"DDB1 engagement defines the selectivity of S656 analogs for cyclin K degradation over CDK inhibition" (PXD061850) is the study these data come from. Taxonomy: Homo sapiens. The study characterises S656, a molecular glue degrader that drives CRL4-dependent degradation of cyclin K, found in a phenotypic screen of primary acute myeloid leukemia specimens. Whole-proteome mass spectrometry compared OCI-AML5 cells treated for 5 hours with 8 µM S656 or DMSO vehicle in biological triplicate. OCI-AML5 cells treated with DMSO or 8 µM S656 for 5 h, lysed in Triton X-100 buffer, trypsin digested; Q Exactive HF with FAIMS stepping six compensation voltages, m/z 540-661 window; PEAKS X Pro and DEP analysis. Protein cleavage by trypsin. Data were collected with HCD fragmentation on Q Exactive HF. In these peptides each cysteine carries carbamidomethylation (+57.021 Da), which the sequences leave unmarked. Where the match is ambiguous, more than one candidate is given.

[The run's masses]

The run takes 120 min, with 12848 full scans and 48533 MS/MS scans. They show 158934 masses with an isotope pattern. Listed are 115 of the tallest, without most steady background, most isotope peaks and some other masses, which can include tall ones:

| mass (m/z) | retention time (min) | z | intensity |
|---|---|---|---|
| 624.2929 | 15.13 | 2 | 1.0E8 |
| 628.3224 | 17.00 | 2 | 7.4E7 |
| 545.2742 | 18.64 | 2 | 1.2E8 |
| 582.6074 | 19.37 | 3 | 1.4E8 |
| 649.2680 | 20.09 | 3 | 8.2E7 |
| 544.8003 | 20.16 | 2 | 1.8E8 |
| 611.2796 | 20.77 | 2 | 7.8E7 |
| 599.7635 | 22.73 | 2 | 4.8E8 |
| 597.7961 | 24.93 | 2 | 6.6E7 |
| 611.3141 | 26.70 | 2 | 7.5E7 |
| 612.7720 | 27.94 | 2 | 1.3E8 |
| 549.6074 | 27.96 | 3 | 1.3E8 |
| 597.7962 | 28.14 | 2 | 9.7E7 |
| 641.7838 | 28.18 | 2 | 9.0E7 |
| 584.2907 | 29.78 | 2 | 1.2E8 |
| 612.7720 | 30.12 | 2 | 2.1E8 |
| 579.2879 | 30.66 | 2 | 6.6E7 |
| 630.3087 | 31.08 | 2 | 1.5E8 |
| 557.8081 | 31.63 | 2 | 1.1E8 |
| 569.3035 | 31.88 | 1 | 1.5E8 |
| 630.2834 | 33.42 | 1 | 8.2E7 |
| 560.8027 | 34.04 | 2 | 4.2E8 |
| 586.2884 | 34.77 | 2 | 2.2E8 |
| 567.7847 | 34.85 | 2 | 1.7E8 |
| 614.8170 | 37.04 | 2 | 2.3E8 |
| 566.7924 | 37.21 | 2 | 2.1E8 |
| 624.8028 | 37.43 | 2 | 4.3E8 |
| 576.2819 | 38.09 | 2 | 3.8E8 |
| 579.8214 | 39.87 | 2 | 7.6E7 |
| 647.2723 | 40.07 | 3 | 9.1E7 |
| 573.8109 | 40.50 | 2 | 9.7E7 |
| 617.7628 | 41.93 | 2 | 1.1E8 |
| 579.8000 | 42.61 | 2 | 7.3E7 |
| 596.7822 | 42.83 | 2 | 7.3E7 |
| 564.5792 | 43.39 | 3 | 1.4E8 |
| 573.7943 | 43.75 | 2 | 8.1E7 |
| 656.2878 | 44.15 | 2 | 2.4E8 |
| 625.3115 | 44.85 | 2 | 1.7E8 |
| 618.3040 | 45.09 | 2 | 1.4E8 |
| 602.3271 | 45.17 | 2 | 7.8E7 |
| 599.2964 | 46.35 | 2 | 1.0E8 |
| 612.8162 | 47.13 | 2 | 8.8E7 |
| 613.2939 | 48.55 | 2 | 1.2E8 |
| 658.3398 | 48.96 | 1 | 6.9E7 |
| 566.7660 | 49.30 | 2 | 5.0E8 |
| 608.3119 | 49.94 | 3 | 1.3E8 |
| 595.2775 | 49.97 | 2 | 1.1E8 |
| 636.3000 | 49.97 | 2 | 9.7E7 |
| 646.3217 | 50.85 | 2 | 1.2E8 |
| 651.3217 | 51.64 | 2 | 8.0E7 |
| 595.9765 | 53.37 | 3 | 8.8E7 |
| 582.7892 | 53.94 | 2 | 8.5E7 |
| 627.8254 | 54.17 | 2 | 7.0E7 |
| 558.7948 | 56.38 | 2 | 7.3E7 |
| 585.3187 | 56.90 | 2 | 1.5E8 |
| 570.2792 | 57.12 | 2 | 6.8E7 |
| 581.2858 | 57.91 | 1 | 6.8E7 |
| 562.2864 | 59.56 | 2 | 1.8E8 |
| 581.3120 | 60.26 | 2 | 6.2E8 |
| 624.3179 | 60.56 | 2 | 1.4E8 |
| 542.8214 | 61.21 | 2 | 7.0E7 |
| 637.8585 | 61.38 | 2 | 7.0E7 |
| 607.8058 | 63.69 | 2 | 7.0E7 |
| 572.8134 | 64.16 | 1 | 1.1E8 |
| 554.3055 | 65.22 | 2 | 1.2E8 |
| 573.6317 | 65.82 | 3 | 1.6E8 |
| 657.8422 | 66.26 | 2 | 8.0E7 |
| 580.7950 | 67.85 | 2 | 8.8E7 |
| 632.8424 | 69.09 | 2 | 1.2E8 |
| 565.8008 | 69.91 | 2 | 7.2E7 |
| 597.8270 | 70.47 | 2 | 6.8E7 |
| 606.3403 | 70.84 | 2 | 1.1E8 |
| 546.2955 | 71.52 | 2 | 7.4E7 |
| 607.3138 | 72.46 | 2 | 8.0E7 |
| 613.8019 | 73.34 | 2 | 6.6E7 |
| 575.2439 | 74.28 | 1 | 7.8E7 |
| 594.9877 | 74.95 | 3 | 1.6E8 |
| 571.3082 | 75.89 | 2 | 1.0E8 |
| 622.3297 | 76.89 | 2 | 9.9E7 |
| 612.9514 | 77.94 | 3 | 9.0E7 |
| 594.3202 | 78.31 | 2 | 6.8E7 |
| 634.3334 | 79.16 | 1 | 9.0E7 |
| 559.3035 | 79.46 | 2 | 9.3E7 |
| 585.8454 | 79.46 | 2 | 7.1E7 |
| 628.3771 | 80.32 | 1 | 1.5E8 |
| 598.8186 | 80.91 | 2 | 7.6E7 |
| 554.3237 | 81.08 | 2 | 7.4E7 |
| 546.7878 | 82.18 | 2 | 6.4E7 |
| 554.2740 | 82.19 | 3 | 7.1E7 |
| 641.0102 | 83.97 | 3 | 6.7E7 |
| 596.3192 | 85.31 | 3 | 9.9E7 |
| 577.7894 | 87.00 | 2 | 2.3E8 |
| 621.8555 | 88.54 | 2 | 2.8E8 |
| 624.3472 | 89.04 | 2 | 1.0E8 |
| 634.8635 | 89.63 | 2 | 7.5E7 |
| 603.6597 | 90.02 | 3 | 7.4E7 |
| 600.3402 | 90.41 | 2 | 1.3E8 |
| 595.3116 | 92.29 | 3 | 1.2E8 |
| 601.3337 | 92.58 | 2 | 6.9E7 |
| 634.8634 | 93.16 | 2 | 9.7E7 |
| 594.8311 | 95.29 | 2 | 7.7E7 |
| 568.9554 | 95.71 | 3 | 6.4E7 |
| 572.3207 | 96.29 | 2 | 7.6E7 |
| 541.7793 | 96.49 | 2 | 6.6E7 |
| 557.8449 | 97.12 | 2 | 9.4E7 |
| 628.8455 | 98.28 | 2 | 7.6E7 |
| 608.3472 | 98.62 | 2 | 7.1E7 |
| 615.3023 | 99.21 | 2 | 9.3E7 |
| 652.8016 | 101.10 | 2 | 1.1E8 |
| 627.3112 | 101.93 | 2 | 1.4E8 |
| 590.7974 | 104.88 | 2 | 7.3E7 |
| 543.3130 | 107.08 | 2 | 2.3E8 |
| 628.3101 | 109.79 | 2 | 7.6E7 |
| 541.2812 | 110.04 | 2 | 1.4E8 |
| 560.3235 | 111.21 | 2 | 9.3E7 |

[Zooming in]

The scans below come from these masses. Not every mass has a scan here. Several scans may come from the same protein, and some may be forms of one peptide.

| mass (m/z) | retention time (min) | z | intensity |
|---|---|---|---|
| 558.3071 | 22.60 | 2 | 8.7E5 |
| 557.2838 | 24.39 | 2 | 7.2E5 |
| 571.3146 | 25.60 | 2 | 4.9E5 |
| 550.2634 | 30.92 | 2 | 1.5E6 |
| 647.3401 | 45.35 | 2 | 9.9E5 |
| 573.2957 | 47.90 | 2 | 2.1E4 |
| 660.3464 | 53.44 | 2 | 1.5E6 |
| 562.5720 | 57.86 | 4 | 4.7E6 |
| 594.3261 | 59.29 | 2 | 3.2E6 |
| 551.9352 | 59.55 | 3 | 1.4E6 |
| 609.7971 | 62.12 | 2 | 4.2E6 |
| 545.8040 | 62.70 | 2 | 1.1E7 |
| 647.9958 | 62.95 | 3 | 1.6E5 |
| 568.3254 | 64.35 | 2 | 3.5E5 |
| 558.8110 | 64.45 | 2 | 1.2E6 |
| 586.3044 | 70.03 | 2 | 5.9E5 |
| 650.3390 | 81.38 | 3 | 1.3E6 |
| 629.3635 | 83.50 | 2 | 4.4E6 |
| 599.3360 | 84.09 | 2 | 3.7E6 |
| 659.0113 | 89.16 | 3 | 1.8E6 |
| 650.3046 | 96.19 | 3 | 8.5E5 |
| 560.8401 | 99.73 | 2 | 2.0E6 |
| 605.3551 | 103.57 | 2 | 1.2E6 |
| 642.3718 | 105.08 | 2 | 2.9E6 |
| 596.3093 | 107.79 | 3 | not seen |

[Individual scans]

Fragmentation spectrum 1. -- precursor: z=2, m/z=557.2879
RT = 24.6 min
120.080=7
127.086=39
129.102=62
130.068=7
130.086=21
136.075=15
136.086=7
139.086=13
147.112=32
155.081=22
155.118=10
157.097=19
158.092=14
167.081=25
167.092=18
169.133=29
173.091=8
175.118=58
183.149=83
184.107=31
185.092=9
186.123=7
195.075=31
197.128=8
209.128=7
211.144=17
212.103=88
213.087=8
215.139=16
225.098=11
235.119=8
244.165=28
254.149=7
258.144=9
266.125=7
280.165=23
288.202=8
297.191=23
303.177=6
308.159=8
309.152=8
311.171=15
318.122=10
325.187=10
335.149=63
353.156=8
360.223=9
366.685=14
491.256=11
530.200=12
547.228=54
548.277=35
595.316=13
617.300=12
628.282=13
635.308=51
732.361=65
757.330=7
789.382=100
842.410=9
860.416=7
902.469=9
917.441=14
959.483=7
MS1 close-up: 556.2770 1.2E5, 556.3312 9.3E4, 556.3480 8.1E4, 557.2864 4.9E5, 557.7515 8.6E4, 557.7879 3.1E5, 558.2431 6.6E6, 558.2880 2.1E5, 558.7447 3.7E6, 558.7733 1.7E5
What each peak is:
789.382 y9
212.103 b2
732.361 y8
175.118 y1
635.308 y7
127.086 a1
548.277 y6
195.075 b2-NH3
184.107 a2
167.081 internal PS-H2O
297.191 a3
155.081 b1
157.097 internal PS-CO
158.092 y1-NH3
366.685 y8(2+)
617.300 y7-H2O
491.256 y5
325.187 b3
185.092 internal PS
902.469 y10
309.152 y7-H2O(2+)
308.159 b3-NH3
959.483 y11
303.177 y3
Match: (+26)-QGLGPSGTSGAR
Match confidence: 0.85
Alternatives: other, 0.15

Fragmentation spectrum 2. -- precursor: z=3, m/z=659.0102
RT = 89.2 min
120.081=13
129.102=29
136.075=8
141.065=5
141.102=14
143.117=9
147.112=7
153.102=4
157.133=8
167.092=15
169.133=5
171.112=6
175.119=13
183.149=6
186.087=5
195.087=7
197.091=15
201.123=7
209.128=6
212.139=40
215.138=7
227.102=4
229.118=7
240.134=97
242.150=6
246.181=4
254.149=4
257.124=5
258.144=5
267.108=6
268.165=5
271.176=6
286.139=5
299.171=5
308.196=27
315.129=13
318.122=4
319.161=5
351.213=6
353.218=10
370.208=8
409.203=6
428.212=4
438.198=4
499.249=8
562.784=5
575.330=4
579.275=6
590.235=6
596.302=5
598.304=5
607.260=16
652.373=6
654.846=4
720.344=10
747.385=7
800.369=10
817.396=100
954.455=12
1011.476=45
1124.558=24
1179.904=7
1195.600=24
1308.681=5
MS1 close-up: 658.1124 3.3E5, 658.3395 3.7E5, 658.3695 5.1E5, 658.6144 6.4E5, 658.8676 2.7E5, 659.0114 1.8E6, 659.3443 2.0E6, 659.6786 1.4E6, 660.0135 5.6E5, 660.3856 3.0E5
What each peak is:
817.396 y8
240.134 b2
1011.476 y10
212.139 a2
1124.558 y11
1195.600 y12
607.260 y6
167.092 internal GH-CO
175.119 y1
315.129 internal EGGA
954.455 y9
353.218 b3
720.344 y7
800.369 y8-NH3
143.117 internal LG-CO
747.385 y16(2+)
195.087 internal GH
267.108 y5-NH3(2+)
171.112 internal LG
409.203 y8(2+)
590.235 y6-NH3
242.150 internal GAI
579.275 b6-NH3
562.784 y11(2+)
596.302 b6
1308.681 y13
299.171 internal GGAI
186.087 internal GGA
598.304 y12(2+)
268.165 internal PLG
654.846 y13(2+)
318.122 y2-NH3
Match: (+26)-VNIEGGAIALGHPLGASGCR
Match confidence: 0.85
Alternatives: other, 0.15

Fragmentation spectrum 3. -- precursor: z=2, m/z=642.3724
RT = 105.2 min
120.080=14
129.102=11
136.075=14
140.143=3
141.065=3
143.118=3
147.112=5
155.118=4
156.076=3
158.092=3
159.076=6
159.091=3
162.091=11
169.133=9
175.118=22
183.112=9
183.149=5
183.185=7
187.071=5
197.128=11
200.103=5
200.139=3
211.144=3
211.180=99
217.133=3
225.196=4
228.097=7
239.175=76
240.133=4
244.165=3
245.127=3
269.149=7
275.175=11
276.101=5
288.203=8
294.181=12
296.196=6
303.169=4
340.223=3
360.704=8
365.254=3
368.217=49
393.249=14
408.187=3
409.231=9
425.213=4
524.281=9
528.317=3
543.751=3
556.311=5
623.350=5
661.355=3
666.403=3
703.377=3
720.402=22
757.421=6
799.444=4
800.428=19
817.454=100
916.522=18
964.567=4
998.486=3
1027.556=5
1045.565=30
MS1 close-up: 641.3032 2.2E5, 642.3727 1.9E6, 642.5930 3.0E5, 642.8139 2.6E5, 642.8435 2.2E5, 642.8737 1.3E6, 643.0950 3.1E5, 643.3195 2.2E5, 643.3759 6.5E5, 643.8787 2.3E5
What each peak is:
817.454 y7
211.180 a2
239.175 b2
368.217 b3
1045.565 y9
720.402 y6
175.118 y1
800.428 y7-NH3
916.522 y8
136.075 imm Y
393.249 internal VPPV
294.181 internal VPP
197.128 internal VP
524.281 y4
409.231 y7(2+)
169.133 internal VP-CO
360.704 y6(2+)
296.196 internal PVV
1027.556 y9-H2O
556.311 internal PPVVY
623.350 y5
425.213 y3
799.444 y7-H2O
303.169 y5-H2O(2+)
245.127 y2-NH3
340.223 a3
158.092 y1-NH3
703.377 y6-NH3
408.187 y3-NH3
Match: (+26)-VLEVPPVVYSR
Match confidence: 0.85
Alternatives: other, 0.15

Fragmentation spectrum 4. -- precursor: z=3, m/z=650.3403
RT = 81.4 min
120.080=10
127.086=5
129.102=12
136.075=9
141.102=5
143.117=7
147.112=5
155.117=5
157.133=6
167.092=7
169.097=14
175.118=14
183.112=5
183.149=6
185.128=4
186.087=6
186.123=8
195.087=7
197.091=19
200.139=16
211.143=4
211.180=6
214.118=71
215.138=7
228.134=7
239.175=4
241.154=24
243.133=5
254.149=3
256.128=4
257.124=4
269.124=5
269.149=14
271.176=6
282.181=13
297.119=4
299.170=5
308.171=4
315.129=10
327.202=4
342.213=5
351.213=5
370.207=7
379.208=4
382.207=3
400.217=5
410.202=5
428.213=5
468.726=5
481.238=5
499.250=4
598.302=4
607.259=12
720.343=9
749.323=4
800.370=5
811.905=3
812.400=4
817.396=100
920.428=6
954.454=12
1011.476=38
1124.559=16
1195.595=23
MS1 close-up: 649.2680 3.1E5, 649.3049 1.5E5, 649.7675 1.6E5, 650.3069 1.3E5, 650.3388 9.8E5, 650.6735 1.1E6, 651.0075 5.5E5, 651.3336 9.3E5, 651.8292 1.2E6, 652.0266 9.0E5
Relative to scan 2, the neutral mass is about 26.01 Da lighter. Shared peaks include scan 2's y6, y7, y8, y9, y10, y11, y12 and y12(2+). Moved by the same mass: scan 2's b2 to 214.118, b3 to 327.202.
What each peak is:
817.396 y8
214.118 b2
1011.476 y10
1195.595 y12
197.091 b2-NH3
200.139 internal NI-CO
1124.559 y11
175.118 y1
954.454 y9
607.259 y6
315.129 internal EGGA
720.343 y7
186.123 a2
195.087 internal GH
167.092 internal GH-CO
228.134 internal NI
215.138 internal IE-CO
183.149 internal PL-CO
157.133 internal AI-CO
186.087 internal GGA
243.133 internal IE
299.170 internal GGAI
468.726 y9-H2O(2+)
800.370 y8-NH3
211.143 internal PL
379.208 internal ALGH
327.202 b3
185.128 internal AI
308.171 internal LGH
598.302 y12(2+)
812.400 y17(2+) 13C
811.905 y17(2+)
Match: VNIEGGAIALGHPLGASGCR
Match confidence: 0.99

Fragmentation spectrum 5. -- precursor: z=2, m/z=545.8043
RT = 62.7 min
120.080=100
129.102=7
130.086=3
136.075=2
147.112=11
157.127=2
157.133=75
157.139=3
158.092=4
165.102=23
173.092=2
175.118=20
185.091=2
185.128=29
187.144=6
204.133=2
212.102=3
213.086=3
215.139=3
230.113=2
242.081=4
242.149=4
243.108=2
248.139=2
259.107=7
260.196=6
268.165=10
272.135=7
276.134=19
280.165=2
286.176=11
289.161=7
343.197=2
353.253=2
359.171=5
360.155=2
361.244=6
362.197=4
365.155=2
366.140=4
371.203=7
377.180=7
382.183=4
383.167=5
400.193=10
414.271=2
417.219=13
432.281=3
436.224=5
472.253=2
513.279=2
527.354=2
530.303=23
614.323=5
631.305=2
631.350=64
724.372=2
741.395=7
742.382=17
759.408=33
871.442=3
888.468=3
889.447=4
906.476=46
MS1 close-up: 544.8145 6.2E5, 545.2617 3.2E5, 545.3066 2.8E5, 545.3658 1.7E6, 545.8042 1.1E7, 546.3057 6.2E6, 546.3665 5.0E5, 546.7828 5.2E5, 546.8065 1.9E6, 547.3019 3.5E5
What each peak is:
120.080 imm F
157.133 a2
631.350 y5
906.476 y7
759.408 y6
185.128 b2
530.303 y4
175.118 y1
276.134 internal FQ
742.382 y6-NH3
417.219 y3
400.193 y3-NH3
289.161 y2
741.395 y6-H2O
371.203 y6-H2O(2+)
272.135 y2-NH3
377.180 internal FQT
187.144 internal TI-CO
614.323 y5-NH3
359.171 internal FQT-H2O
889.447 y7-NH3
242.149 internal IQ
158.092 y1-NH3
212.102 internal QT-H2O
215.139 internal TI
888.468 y7-H2O
343.197 internal QTI
248.139 internal FQ-CO
230.113 internal QT
513.279 y4-NH3
243.108 internal QN
Match: AIFQTIQNR
Match confidence: 0.99

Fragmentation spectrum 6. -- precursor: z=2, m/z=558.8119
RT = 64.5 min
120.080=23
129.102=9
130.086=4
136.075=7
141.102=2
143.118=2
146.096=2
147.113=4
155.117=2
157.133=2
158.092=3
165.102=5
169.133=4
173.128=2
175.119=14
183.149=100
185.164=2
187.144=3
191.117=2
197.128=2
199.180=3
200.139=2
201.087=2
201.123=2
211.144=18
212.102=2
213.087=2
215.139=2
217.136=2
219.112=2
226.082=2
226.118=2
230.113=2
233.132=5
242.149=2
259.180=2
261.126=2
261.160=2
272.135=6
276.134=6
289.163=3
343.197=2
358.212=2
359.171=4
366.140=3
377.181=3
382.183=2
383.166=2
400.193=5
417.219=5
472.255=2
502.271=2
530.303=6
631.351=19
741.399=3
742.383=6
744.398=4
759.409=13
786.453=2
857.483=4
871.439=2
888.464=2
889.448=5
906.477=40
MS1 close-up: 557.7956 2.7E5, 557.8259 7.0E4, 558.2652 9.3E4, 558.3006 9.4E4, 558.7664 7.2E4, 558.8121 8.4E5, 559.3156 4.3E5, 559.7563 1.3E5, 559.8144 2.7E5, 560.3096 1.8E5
Against scan 5, the neutral mass is about 26.02 Da heavier. Shared peaks include that scan's y1, y2, y3, y4, y5, y6 and y7. Moved by the same mass: scan 5's b2 to 211.144.
What each peak is:
183.149 a2
906.477 y7
120.080 imm F
631.351 y5
211.144 b2
175.119 y1
759.409 y6
530.303 y4
742.383 y6-NH3
276.134 internal FQ
272.135 y2-NH3
417.219 y3
400.193 y3-NH3
889.448 y7-NH3
359.171 internal FQT-H2O
158.092 y1-NH3
377.181 internal FQT
289.163 y2
187.144 internal TI-CO
741.399 y6-H2O
888.464 y7-H2O
261.160 internal IF
212.102 internal QT-H2O
197.128 internal TI-H2O
215.139 internal TI
343.197 internal QTI
242.149 internal IQ
358.212 b3
230.113 internal QT
Match: (+26)-AIFQTIQNR
Match confidence: 0.75
Alternatives: other, 0.25

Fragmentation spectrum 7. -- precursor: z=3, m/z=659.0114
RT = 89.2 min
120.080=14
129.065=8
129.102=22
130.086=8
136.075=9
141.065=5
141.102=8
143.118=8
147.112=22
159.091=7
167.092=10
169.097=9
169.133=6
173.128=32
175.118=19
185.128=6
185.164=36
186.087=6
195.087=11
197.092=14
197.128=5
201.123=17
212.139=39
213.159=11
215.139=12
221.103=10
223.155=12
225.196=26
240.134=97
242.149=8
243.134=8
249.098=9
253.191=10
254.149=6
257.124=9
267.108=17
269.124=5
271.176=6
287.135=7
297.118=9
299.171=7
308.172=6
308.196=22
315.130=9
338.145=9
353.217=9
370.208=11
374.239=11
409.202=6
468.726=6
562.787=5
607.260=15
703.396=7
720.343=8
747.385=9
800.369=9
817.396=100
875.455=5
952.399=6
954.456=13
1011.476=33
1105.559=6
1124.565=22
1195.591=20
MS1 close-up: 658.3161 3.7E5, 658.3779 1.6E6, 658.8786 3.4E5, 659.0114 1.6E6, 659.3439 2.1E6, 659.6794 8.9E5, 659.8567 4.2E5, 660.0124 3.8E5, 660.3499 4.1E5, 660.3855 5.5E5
The same precursor as scan 2 and at about the same time. Recurring here: that scan's y8, y8(2+), y9, y10, y11, y11(2+), y12 and y16(2+).
What each peak is:
817.396 y8
240.134 b2
212.139 a2
1011.476 y10
1124.565 y11
1195.591 y12
175.118 y1
267.108 y5-NH3(2+)
607.260 y6
954.456 y9
215.139 internal IE-CO
195.087 internal GH
167.092 internal GH-CO
800.369 y8-NH3
353.217 b3
747.385 y16(2+)
315.130 internal EGGA
243.134 internal IE
242.149 internal GAI
129.065 internal GA
720.343 y7
299.171 internal GGAI
468.726 y9-H2O(2+)
185.128 internal AI
409.202 y8(2+)
186.087 internal GGA
308.172 internal LGH
562.787 y11(2+)
Match: (+26)-VNIEGGAIALGHPLGASGCR
Match confidence: 0.85
Alternatives: other, 0.15

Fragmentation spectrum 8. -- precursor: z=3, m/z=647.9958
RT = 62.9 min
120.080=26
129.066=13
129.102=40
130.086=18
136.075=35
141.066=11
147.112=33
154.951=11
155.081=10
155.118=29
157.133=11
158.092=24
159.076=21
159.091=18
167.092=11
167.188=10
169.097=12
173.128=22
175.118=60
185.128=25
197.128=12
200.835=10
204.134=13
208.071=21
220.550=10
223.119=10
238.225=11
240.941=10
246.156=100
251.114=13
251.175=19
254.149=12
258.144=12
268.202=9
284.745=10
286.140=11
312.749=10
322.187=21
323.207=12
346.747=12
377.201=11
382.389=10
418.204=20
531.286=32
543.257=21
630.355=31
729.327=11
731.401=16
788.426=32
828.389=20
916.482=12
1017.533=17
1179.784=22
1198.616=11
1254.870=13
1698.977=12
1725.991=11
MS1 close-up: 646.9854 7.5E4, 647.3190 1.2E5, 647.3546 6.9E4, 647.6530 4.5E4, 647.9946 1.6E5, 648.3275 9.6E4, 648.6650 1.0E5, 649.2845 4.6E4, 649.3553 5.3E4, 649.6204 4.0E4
What each peak is:
246.156 y2
175.118 y1
531.286 y5
788.426 y8
630.355 y6
158.092 y1-NH3
543.257 b4
418.204 y4
828.389 b7
251.175 b2-NH3
1017.533 y10
731.401 y7
916.482 y9
258.144 internal GTV
286.140 internal VDA
268.202 b2
Match: (+26)-IKDCVDAPTQGTVLGDAR
Match confidence: 0.90

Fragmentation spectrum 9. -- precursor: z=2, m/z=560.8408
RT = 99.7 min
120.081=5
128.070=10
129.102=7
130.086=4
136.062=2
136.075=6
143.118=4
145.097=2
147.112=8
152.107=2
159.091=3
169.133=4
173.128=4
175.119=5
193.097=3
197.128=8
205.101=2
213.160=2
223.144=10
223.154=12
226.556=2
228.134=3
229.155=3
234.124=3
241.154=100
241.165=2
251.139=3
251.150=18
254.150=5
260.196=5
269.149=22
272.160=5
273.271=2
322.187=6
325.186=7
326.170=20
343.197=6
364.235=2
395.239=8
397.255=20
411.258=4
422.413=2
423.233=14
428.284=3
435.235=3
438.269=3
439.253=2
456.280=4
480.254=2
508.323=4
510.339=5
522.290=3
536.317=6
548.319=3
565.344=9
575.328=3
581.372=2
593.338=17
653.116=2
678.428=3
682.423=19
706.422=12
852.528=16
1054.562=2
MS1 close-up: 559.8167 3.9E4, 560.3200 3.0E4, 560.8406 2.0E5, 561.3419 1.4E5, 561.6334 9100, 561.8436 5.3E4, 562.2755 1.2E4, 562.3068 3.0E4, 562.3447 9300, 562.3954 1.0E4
What each peak is:
241.154 a2
269.149 b2
397.255 y3
326.170 b3
682.423 y6
251.150 internal LH
852.528 y8
423.233 internal TALH
223.154 internal LH-CO
128.070 a1
147.112 y1
129.102 y1-H2O
322.187 internal ALH
343.197 internal GITA
260.196 y2
510.339 y4
254.150 internal GIT-H2O
272.160 internal GIT
411.258 a4
130.086 y1-NH3
522.290 b5-H2O
251.139 b2-H2O
581.372 y5
439.253 b4
364.235 internal LHI
Match: (+26)-ELGITALHIK
Match confidence: 0.85
Alternatives: other, 0.15

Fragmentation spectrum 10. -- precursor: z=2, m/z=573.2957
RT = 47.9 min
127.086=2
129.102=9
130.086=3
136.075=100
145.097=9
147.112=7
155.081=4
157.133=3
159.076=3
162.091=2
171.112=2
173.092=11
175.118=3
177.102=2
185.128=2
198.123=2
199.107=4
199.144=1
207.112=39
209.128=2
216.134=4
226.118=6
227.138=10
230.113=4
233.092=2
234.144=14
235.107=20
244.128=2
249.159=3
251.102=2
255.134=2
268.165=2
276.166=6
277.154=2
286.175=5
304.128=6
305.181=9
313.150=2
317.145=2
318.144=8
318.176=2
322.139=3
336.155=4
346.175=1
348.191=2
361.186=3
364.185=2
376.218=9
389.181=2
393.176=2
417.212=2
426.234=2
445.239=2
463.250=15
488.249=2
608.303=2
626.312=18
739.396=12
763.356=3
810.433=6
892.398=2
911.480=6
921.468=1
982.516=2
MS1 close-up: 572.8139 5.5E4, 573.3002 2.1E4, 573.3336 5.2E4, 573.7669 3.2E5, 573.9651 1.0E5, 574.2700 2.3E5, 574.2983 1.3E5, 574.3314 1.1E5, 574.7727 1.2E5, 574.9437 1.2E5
What each peak is:
136.075 imm Y
207.112 a2
235.107 b2
626.312 y6
463.250 y5
234.144 y2
739.396 y7
173.092 internal AT
305.181 y3
145.097 internal AT-CO
129.102 y1-H2O
376.218 y4
318.144 b3-H2O
147.112 y1
226.118 internal ATA-H2O
911.480 y9
810.433 y8
304.128 internal YSA-H2O
286.175 internal TAL
155.081 internal AT-H2O
230.113 internal SAA
336.155 b3
216.134 y2-H2O
159.076 internal SA
322.139 internal YSA
130.086 y1-NH3
249.159 internal LY-CO
157.133 internal AL-CO
393.176 internal YSAA
608.303 y6-H2O
982.516 y10
233.092 internal YS-H2O
277.154 internal LY
389.181 b4-H2O
185.128 internal AL
445.239 y5-H2O
251.102 internal YS
244.128 internal ATA
364.185 internal LYS
268.165 internal TAL-H2O
317.145 internal SAAS
348.191 internal ALY
346.175 internal LYS-H2O
Match: YATALYSAASK
Match confidence: 0.99

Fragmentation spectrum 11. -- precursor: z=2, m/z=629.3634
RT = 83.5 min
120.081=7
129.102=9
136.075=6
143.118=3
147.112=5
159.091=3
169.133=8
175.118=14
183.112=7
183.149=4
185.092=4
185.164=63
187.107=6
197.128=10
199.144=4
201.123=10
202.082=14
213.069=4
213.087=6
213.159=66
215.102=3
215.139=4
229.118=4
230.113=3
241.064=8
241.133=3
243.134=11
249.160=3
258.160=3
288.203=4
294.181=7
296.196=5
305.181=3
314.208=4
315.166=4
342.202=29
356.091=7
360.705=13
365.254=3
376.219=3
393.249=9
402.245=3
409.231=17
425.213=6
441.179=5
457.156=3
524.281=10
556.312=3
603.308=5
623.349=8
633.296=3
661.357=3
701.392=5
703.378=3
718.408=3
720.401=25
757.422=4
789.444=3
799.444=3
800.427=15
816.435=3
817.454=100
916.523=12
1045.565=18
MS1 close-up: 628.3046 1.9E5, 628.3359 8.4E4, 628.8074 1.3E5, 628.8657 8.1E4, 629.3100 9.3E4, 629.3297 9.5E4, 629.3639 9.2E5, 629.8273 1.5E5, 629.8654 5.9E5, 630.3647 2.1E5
Compared with scan 3, the neutral mass is about 26.02 Da lighter. Shared peaks include scan 3's y4, y5, y6, y6(2+), y7, y7(2+), y8 and y9. Moved by the same mass: scan 3's b2 to 213.159, b3 to 342.202.
What each peak is:
817.454 y7
213.159 b2
185.164 a2
342.202 b3
720.401 y6
1045.565 y9
409.231 y7(2+)
800.427 y7-NH3
175.118 y1
360.705 y6(2+)
916.523 y8
243.134 internal LE
197.128 internal VP
201.123 internal EV-CO
524.281 y4
393.249 internal VPPV
169.133 internal VP-CO
623.349 y5
294.181 internal VPP
136.075 imm Y
425.213 y3
296.196 internal PVV
199.144 internal VV
229.118 internal EV
314.208 a3
215.139 internal LE-CO
799.444 y7-H2O
556.312 internal PPVVY
703.378 y6-NH3
Match: VLEVPPVVYSR
Match confidence: 0.99

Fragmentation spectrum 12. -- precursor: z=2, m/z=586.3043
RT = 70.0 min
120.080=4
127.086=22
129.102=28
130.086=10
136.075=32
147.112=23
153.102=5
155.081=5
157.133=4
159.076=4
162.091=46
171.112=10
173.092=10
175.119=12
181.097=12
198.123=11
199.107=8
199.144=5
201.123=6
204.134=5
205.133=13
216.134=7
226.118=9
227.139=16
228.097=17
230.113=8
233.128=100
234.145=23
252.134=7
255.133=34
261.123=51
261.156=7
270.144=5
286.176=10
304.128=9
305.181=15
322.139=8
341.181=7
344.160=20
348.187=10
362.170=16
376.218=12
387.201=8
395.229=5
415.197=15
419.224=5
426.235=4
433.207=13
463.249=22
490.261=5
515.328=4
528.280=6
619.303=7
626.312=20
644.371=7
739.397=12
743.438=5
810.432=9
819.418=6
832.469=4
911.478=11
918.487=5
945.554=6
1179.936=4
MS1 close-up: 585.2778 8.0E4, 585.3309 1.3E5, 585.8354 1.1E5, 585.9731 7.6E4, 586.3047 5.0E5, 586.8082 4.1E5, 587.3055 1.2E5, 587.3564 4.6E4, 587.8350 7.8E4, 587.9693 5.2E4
Against scan 10, the neutral mass is about 26.02 Da heavier. Shared peaks include scan 10's y2, y3, y4, y5, y6, y7, y8 and y9. Shifted by that mass: scan 10's b2 to 261.123, b3 to 362.170.
What each peak is:
233.128 a2
261.123 b2
162.091 a1
136.075 imm Y
129.102 y1-H2O
147.112 y1
234.145 y2
463.249 y5
626.312 y6
344.160 b3-H2O
362.170 b3
305.181 y3
415.197 b4-H2O
433.207 b4
376.218 y4
739.397 y7
911.478 y9
173.092 internal AT
130.086 y1-NH3
286.176 internal TAL
304.128 internal YSA-H2O
810.432 y8
230.113 internal SAA
322.139 internal YSA
216.134 y2-H2O
528.280 b5-H2O
155.081 internal AT-H2O
159.076 internal SA
Match: (+26)-YATALYSAASK
Match confidence: 0.85
Alternatives: other, 0.15

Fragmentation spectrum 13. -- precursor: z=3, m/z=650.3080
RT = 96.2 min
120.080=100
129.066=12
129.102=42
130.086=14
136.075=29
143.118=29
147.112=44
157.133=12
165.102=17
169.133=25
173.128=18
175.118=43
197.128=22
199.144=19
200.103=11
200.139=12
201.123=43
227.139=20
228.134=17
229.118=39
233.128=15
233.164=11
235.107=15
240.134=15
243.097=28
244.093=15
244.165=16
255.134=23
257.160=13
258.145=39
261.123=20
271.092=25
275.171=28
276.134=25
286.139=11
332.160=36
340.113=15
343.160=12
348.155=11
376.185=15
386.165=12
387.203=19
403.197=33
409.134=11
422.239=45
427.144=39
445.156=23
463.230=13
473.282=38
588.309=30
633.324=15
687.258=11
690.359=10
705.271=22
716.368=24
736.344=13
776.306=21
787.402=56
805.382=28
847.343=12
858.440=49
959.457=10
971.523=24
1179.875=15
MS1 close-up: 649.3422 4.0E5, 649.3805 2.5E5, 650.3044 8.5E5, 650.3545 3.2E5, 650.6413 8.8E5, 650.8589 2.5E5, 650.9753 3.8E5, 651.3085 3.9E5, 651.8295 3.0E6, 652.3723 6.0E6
What each peak is:
787.402 y7
858.440 y8
175.118 y1
427.144 b4-H2O
473.282 y4
332.160 internal PYA
403.197 internal PYAA
588.309 y5
136.075 imm Y
243.097 a2
271.092 b2
716.368 y6
971.523 y9
445.156 b4
705.271 b6
776.306 b7
387.203 internal AAML
340.113 b3-H2O
343.160 internal QDV
847.343 b8
386.165 internal AAQD
687.258 b6-H2O
286.139 internal DVA
348.155 internal SPY
Match: (+26)-DESSPYAAMLAAQDVAQR
Match confidence: 0.85
Alternatives: other, 0.15

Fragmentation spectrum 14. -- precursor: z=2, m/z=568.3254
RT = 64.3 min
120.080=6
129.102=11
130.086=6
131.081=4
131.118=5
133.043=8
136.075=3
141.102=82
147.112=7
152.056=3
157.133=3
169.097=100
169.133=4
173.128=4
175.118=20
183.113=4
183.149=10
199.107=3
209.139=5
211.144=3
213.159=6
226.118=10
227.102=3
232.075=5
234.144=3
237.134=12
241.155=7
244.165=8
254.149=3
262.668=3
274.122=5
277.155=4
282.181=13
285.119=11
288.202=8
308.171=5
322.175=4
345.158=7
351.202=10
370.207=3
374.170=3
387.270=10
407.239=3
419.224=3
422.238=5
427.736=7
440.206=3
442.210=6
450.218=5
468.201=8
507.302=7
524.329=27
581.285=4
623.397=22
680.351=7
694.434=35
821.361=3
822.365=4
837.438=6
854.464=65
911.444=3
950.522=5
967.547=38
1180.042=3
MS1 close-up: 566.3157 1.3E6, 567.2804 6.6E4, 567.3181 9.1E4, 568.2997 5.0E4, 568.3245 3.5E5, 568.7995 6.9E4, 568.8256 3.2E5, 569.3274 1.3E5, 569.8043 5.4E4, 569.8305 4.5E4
What each peak is:
169.097 b2
141.102 a2
854.464 y7
967.547 y8
694.434 y6
524.329 y4
623.397 y5
175.118 y1
282.181 b3
237.134 internal VH
387.270 y3
468.201 internal CAVH
288.202 y2
133.043 imm C(cam)
507.302 y4-NH3
427.736 y7(2+)
345.158 internal ALC
213.159 internal VI
837.438 y7-NH3
442.210 b4
308.171 internal AVH
950.522 y8-NH3
209.139 internal VH-CO
232.075 internal CA
274.122 internal LC
407.239 internal AVHV
419.224 y7-NH3(2+)
Match: (+26)-AALCAVHVIR
Match confidence: 0.85
Alternatives: other, 0.15

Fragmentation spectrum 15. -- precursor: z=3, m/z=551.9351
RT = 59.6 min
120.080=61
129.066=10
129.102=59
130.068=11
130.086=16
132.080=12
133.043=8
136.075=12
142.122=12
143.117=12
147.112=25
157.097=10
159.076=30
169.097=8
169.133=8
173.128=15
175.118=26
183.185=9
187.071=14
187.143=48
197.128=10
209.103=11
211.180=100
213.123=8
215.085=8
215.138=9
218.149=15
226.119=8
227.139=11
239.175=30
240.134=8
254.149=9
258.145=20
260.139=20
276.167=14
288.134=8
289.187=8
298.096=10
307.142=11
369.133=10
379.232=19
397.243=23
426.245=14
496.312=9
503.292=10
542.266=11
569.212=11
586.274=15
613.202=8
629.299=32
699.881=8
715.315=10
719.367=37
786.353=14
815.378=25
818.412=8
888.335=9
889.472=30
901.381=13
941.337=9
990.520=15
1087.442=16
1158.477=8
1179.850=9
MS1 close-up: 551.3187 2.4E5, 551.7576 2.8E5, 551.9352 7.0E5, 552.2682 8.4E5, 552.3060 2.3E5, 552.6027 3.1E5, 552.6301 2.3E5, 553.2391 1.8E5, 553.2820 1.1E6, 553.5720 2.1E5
What each peak is:
211.180 a2
129.102 y1-H2O
239.175 b2
147.112 y1
397.243 b4
258.145 internal TGV
379.232 b4-H2O
130.086 y1-NH3
1087.442 y10
586.274 y5
218.149 y2
786.353 y7
426.245 y4
901.381 y8
369.133 internal CHA
715.315 y6
496.312 b5
1158.477 y11
133.043 imm C(cam)
240.134 internal TGV-H2O
289.187 y3
Match: (+26)-VLTGVAGEDAECHAAK
Match confidence: 0.90

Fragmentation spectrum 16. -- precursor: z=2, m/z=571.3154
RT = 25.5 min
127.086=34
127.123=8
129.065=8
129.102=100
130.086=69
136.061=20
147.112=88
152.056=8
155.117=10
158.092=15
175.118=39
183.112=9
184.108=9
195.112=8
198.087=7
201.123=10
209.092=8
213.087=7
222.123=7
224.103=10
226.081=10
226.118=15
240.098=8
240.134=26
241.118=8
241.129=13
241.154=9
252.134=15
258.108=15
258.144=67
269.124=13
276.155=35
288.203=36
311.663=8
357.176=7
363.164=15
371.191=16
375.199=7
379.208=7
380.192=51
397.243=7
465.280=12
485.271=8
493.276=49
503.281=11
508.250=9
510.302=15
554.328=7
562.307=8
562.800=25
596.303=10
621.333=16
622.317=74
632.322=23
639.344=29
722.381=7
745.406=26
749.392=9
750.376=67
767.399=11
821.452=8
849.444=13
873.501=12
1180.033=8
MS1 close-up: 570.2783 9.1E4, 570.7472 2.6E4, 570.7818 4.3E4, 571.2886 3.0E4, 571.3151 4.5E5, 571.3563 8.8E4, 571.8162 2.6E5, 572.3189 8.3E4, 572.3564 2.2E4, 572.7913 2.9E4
What each peak is:
129.102 y1-H2O
147.112 y1
622.317 b5-NH3
130.086 y1-NH3
258.144 y2-H2O
750.376 b6-NH3
380.192 b3-NH3
493.276 b4-NH3
276.155 y2
127.086 a1
639.344 b5
745.406 y6
562.800 p-NH3(2+)
632.322 y5
621.333 b5-H2O
371.191 internal LEQ
510.302 b4
258.108 internal EQ
849.444 b7-NH3
241.129 a2
269.124 b2
873.501 y7
767.399 b6
503.281 y4
749.392 b6-H2O
562.307 p-H2O(2+)
311.663 b5-NH3(2+)
485.271 y4-H2O
240.098 internal EQ-H2O
357.176 internal EQV
375.199 b6-H2O(2+)
379.208 b3-H2O
Match: (+26)-QNKLEQVEK
Match confidence: 0.60
Alternatives: other, 0.40

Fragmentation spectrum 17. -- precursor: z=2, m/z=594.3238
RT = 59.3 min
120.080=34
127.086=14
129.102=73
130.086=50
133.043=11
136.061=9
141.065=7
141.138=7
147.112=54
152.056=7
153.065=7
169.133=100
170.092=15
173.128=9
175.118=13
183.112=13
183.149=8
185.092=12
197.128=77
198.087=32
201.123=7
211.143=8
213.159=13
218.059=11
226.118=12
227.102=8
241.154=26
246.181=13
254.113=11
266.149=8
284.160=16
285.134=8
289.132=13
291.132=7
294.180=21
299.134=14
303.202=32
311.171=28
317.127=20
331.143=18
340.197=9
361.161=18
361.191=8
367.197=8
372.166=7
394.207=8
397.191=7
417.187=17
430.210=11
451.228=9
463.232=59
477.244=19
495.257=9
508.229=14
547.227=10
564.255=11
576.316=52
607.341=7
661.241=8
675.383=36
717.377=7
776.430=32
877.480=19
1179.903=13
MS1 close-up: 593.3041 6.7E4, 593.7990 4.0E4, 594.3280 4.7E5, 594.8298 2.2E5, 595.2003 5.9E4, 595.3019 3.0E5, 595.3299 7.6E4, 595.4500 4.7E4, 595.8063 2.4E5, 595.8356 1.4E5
What each peak is:
169.133 a2
197.128 b2
129.102 y1-H2O
463.232 y4
147.112 y1
576.316 y5
130.086 y1-NH3
675.383 y6
303.202 y3
776.430 y7
311.171 b3
317.127 internal CGV
877.480 y8
331.143 internal ICG
183.112 internal TV-H2O
213.159 internal VI
246.181 y2
218.059 internal CG
430.210 internal VICG
133.043 imm C(cam)
495.257 b5-H2O
173.128 internal TV-CO
394.207 b4-H2O
201.123 internal TV
Match: (+26)-LGNTTVICGVK
Match confidence: 0.90

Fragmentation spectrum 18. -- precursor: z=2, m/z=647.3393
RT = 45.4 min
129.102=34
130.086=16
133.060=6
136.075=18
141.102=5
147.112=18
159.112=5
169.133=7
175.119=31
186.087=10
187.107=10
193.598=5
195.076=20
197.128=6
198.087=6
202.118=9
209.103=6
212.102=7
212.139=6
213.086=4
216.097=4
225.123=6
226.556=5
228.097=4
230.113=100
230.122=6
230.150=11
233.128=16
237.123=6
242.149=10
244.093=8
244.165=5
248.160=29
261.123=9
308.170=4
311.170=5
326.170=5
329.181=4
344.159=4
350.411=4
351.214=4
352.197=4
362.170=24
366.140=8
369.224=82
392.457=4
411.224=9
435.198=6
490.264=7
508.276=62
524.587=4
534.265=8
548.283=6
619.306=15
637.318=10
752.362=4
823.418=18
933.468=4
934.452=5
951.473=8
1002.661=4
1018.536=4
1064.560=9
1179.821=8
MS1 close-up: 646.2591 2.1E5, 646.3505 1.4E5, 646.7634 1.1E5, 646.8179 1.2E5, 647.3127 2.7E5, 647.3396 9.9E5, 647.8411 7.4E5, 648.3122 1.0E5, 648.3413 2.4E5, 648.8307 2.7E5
What each peak is:
230.113 b2
508.276 y4
129.102 y1-H2O
248.160 y2
362.170 internal PYT
823.418 y7
147.112 y1
136.075 imm Y
233.128 internal PY-CO
130.086 y1-NH3
619.306 y5-H2O
230.150 y2-H2O
242.149 internal QI
187.107 internal SV
637.318 y5
1064.560 y9
261.123 internal PY
202.118 a2
411.224 y3
951.473 y8
490.264 y4-H2O
212.102 b2-H2O
198.087 internal QS-H2O
934.452 y8-NH3
326.170 b3-NH3
311.170 internal IQS-H2O
159.112 internal SV-CO
344.159 internal PYT-H2O
329.181 internal IQS
216.097 internal QS
933.468 y8-H2O
213.086 b2-NH3
Match: TQIQSVEPYTK
Match confidence: 0.99

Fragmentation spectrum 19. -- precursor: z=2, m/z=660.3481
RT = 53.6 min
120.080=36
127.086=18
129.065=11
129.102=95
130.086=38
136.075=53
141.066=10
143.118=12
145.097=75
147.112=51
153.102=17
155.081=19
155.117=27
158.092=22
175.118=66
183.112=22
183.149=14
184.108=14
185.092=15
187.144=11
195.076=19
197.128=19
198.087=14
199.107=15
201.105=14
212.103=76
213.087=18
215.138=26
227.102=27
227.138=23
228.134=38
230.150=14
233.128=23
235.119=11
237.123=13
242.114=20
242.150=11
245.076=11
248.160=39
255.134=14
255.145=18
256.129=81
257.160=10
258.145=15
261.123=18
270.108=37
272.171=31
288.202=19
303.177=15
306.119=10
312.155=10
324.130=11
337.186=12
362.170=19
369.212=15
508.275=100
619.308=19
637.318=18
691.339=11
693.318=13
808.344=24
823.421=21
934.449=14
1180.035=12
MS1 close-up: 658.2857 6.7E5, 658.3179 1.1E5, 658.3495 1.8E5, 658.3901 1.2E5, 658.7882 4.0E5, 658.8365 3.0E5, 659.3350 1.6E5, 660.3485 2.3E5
Compared with scan 18, the neutral mass is about 26.02 Da heavier. Recurring here: that scan's y1, y2, y4, y5 and y7. Shifted by that mass: scan 18's b2 to 256.129.
What each peak is:
508.275 y4
129.102 y1-H2O
256.129 b2
136.075 imm Y
147.112 y1
248.160 y2
228.134 a2
130.086 y1-NH3
823.421 y7
619.308 y5-H2O
362.170 internal PYT
637.318 y5
369.212 b3
934.449 y8-NH3
230.150 y2-H2O
Match: (+26)-TQIQSVEPYTK
Match confidence: 0.85
Alternatives: other, 0.15

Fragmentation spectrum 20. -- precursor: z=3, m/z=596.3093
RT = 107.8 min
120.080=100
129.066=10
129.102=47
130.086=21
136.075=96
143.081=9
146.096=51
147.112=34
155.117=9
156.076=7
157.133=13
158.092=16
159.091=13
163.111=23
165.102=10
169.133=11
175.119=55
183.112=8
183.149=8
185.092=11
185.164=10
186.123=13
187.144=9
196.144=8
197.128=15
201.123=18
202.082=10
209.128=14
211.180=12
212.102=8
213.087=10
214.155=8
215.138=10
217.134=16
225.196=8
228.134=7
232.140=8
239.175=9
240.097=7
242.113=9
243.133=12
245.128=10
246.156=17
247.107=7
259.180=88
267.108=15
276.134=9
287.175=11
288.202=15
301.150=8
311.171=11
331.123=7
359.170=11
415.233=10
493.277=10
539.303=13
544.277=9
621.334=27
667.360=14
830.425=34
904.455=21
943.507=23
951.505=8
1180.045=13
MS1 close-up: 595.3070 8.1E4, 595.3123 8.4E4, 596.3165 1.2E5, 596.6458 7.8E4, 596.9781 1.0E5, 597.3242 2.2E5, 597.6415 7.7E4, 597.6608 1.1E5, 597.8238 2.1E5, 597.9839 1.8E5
What each peak is:
120.080 imm F
136.075 imm Y
259.180 a2
175.119 y1
146.096 a1
830.425 y6
943.507 y7
158.092 y1-NH3
288.202 y2
667.360 y5
539.303 y4
287.175 b2
415.233 b3
202.082 internal SN
544.277 b4
301.150 internal SNV
228.134 internal NL
331.123 internal ESN
Match: (+26)-FLQESNVLYQHNLR
Match confidence: 0.90

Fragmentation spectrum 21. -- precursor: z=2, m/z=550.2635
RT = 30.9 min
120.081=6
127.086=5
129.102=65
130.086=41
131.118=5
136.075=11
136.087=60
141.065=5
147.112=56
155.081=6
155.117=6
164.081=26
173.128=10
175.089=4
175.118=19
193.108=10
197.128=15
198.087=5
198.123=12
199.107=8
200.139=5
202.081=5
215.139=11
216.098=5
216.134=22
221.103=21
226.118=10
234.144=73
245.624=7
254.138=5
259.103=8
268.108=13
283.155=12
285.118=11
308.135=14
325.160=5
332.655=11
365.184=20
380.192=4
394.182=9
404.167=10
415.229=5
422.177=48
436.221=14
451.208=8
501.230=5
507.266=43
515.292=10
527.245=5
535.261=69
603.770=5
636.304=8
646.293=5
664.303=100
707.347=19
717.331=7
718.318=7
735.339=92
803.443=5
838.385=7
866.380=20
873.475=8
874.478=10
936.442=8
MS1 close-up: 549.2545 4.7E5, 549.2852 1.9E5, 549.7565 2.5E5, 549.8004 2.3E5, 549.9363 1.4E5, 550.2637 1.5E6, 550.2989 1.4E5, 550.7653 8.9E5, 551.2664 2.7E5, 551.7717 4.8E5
What each peak is:
664.303 b6
735.339 b7
234.144 y2
535.261 b5
129.102 y1-H2O
136.087 a1
147.112 y1
422.177 b4
507.266 a5
130.086 y1-NH3
164.081 b1
216.134 y2-H2O
221.103 b2
866.380 b8
365.184 y3
707.347 a7
436.221 y4
308.135 b3
332.655 b6(2+)
404.167 b4-H2O
193.108 a2
394.182 a4
936.442 y9
259.103 internal GSN
636.304 a6
717.331 b7-H2O
838.385 a8
718.318 b7-NH3
202.081 internal SN
646.293 b6-H2O
Match: (+26)-HGSNIEAMSK
Match confidence: 0.90

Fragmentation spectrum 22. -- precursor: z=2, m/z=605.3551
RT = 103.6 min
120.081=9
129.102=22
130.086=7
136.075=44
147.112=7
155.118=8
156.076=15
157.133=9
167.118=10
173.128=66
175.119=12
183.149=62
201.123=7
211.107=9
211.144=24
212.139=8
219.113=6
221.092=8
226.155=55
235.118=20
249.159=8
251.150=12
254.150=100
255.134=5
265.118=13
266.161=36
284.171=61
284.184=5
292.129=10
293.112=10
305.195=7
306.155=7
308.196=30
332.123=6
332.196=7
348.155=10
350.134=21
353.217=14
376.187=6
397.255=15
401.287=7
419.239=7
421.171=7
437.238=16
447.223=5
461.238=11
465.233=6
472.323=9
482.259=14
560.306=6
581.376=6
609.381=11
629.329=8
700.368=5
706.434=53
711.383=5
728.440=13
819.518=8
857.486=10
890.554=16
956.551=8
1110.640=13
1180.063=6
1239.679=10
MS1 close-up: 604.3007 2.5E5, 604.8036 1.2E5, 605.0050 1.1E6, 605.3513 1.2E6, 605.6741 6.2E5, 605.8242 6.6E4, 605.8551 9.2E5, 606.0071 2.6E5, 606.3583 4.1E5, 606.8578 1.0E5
What each peak is:
254.150 b2
284.171 y2
226.155 a2
266.161 y2-H2O
129.102 y1-H2O
397.255 y3
482.259 b4
353.217 b3
728.440 y6
461.238 internal EFAL
857.486 y7
348.155 internal EFA
120.081 imm F
956.551 y8
629.329 b5
147.112 y1
332.196 internal FAL
130.086 y1-NH3
376.187 internal VEF
465.233 b4-NH3
581.376 y5
700.368 b6
447.223 internal VEFA
Match: (+26)-LNVEFALIHK
Match confidence: 0.85
Alternatives: other, 0.15

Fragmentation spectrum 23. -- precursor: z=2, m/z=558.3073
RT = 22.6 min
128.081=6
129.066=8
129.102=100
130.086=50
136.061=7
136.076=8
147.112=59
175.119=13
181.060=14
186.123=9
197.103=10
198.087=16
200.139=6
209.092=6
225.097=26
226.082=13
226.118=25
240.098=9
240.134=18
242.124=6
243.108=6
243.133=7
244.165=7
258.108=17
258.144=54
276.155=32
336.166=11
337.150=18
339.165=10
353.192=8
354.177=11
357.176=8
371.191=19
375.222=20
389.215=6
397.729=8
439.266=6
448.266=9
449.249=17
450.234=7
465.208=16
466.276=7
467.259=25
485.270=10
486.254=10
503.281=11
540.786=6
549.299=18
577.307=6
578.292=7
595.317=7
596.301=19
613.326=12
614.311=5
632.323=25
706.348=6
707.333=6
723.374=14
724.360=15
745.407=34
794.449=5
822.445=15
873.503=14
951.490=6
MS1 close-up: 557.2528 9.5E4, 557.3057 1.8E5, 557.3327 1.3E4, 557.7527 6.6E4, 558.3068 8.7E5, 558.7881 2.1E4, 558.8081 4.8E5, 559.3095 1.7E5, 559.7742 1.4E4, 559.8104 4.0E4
What each peak is:
129.102 y1-H2O
147.112 y1
258.144 y2-H2O
130.086 y1-NH3
745.407 y6
276.155 y2
225.097 b2-H2O
467.259 b4-NH3
632.323 y5
375.222 y3
596.301 b5-NH3
371.191 internal LEQ
549.299 p-H2O(2+)
258.108 internal EQ
822.445 b7-H2O
724.360 b6-NH3
873.503 y7
723.374 b6-H2O
226.082 b2-NH3
613.326 b5
503.281 y4
354.177 b3-NH3
485.270 y4-H2O
486.254 y4-NH3
339.165 internal EQV-H2O
240.098 internal EQ-H2O
353.192 b3-H2O
357.176 internal EQV
243.133 internal LE
595.317 b5-H2O
466.276 b4-H2O
951.490 b8-H2O
243.108 b2
614.311 y5-H2O
Match: QNKLEQVEK
Match confidence: 0.99

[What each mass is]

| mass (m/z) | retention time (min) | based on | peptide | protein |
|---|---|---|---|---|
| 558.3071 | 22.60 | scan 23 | QNKLEQVEK | ATP5PO |
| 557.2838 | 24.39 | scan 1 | (+26)-QGLGPSGTSGAR | GTF3C5 |
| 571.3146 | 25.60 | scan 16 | (+26)-QNKLEQVEK (uncertain) | ATP5PO, if the peptide is right |
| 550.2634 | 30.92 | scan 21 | (+26)-HGSNIEAMSK | ACAT2 |
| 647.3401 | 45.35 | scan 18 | TQIQSVEPYTK | STAT3 |
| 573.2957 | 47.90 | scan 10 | YATALYSAASK | ATP5PO |
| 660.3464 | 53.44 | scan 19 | (+26)-TQIQSVEPYTK | STAT3 |
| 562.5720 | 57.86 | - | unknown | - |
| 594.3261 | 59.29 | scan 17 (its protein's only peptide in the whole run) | (+26)-LGNTTVICGVK | EXOSC8 (rests on one peptide) |
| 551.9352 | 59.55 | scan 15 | (+26)-VLTGVAGEDAECHAAK | IPO7 |
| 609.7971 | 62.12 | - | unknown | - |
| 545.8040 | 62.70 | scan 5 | AIFQTIQNR | IPO7 |
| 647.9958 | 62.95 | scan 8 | (+26)-IKDCVDAPTQGTVLGDAR | SLC43A1 |
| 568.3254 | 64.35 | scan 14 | (+26)-AALCAVHVIR | AP1G1 |
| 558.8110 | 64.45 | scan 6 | (+26)-AIFQTIQNR (uncertain) | IPO7, if the peptide is right |
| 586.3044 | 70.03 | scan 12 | (+26)-YATALYSAASK | ATP5PO |
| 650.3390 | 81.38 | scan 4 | VNIEGGAIALGHPLGASGCR | ACAT2 |
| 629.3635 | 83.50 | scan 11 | VLEVPPVVYSR | ACOT7 |
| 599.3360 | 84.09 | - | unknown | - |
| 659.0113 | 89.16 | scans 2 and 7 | (+26)-VNIEGGAIALGHPLGASGCR | ACAT2 |
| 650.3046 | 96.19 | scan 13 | (+26)-DESSPYAAMLAAQDVAQR | RPS14 |
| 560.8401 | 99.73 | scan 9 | (+26)-ELGITALHIK | RPS14 |
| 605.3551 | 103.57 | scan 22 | (+26)-LNVEFALIHK | PRPS2 |
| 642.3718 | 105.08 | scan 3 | (+26)-VLEVPPVVYSR | ACOT7 |
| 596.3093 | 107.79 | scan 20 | (+26)-FLQESNVLYQHNLR | STAT3 |

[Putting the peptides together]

- Scans 2, 4, 7 and 21: 2 peptides of Acetyl-CoA acetyltransferase, cytosolic (ACAT2, Q9BWD1). These scans cover residues 224-233 and 342-361 of its 397 residues.
- Scans 5 and 15: 2 peptides of Importin-7 (IPO7, O95373). These scans cover residues 725-740 and 964-972 of its 1038 residues. Scan 6 may belong here too.
- Scans 9 and 13: 2 peptides of Small ribosomal subunit protein uS11 (RPS14, P62263). These scans cover residues 67-84 and 87-96 of its 151 residues.
- Scans 10, 12 and 23: 2 peptides of ATP synthase peripheral stalk subunit OSCP, mitochondrial (ATP5PO, P48047). These scans cover residues 41-60 of its 213 residues. Scan 16 may belong here too.
- Scans 18, 19 and 20: 2 peptides of Signal transducer and activator of transcription 3 (STAT3, P40763). These scans cover residues 71-84 and 632-642 of its 770 residues.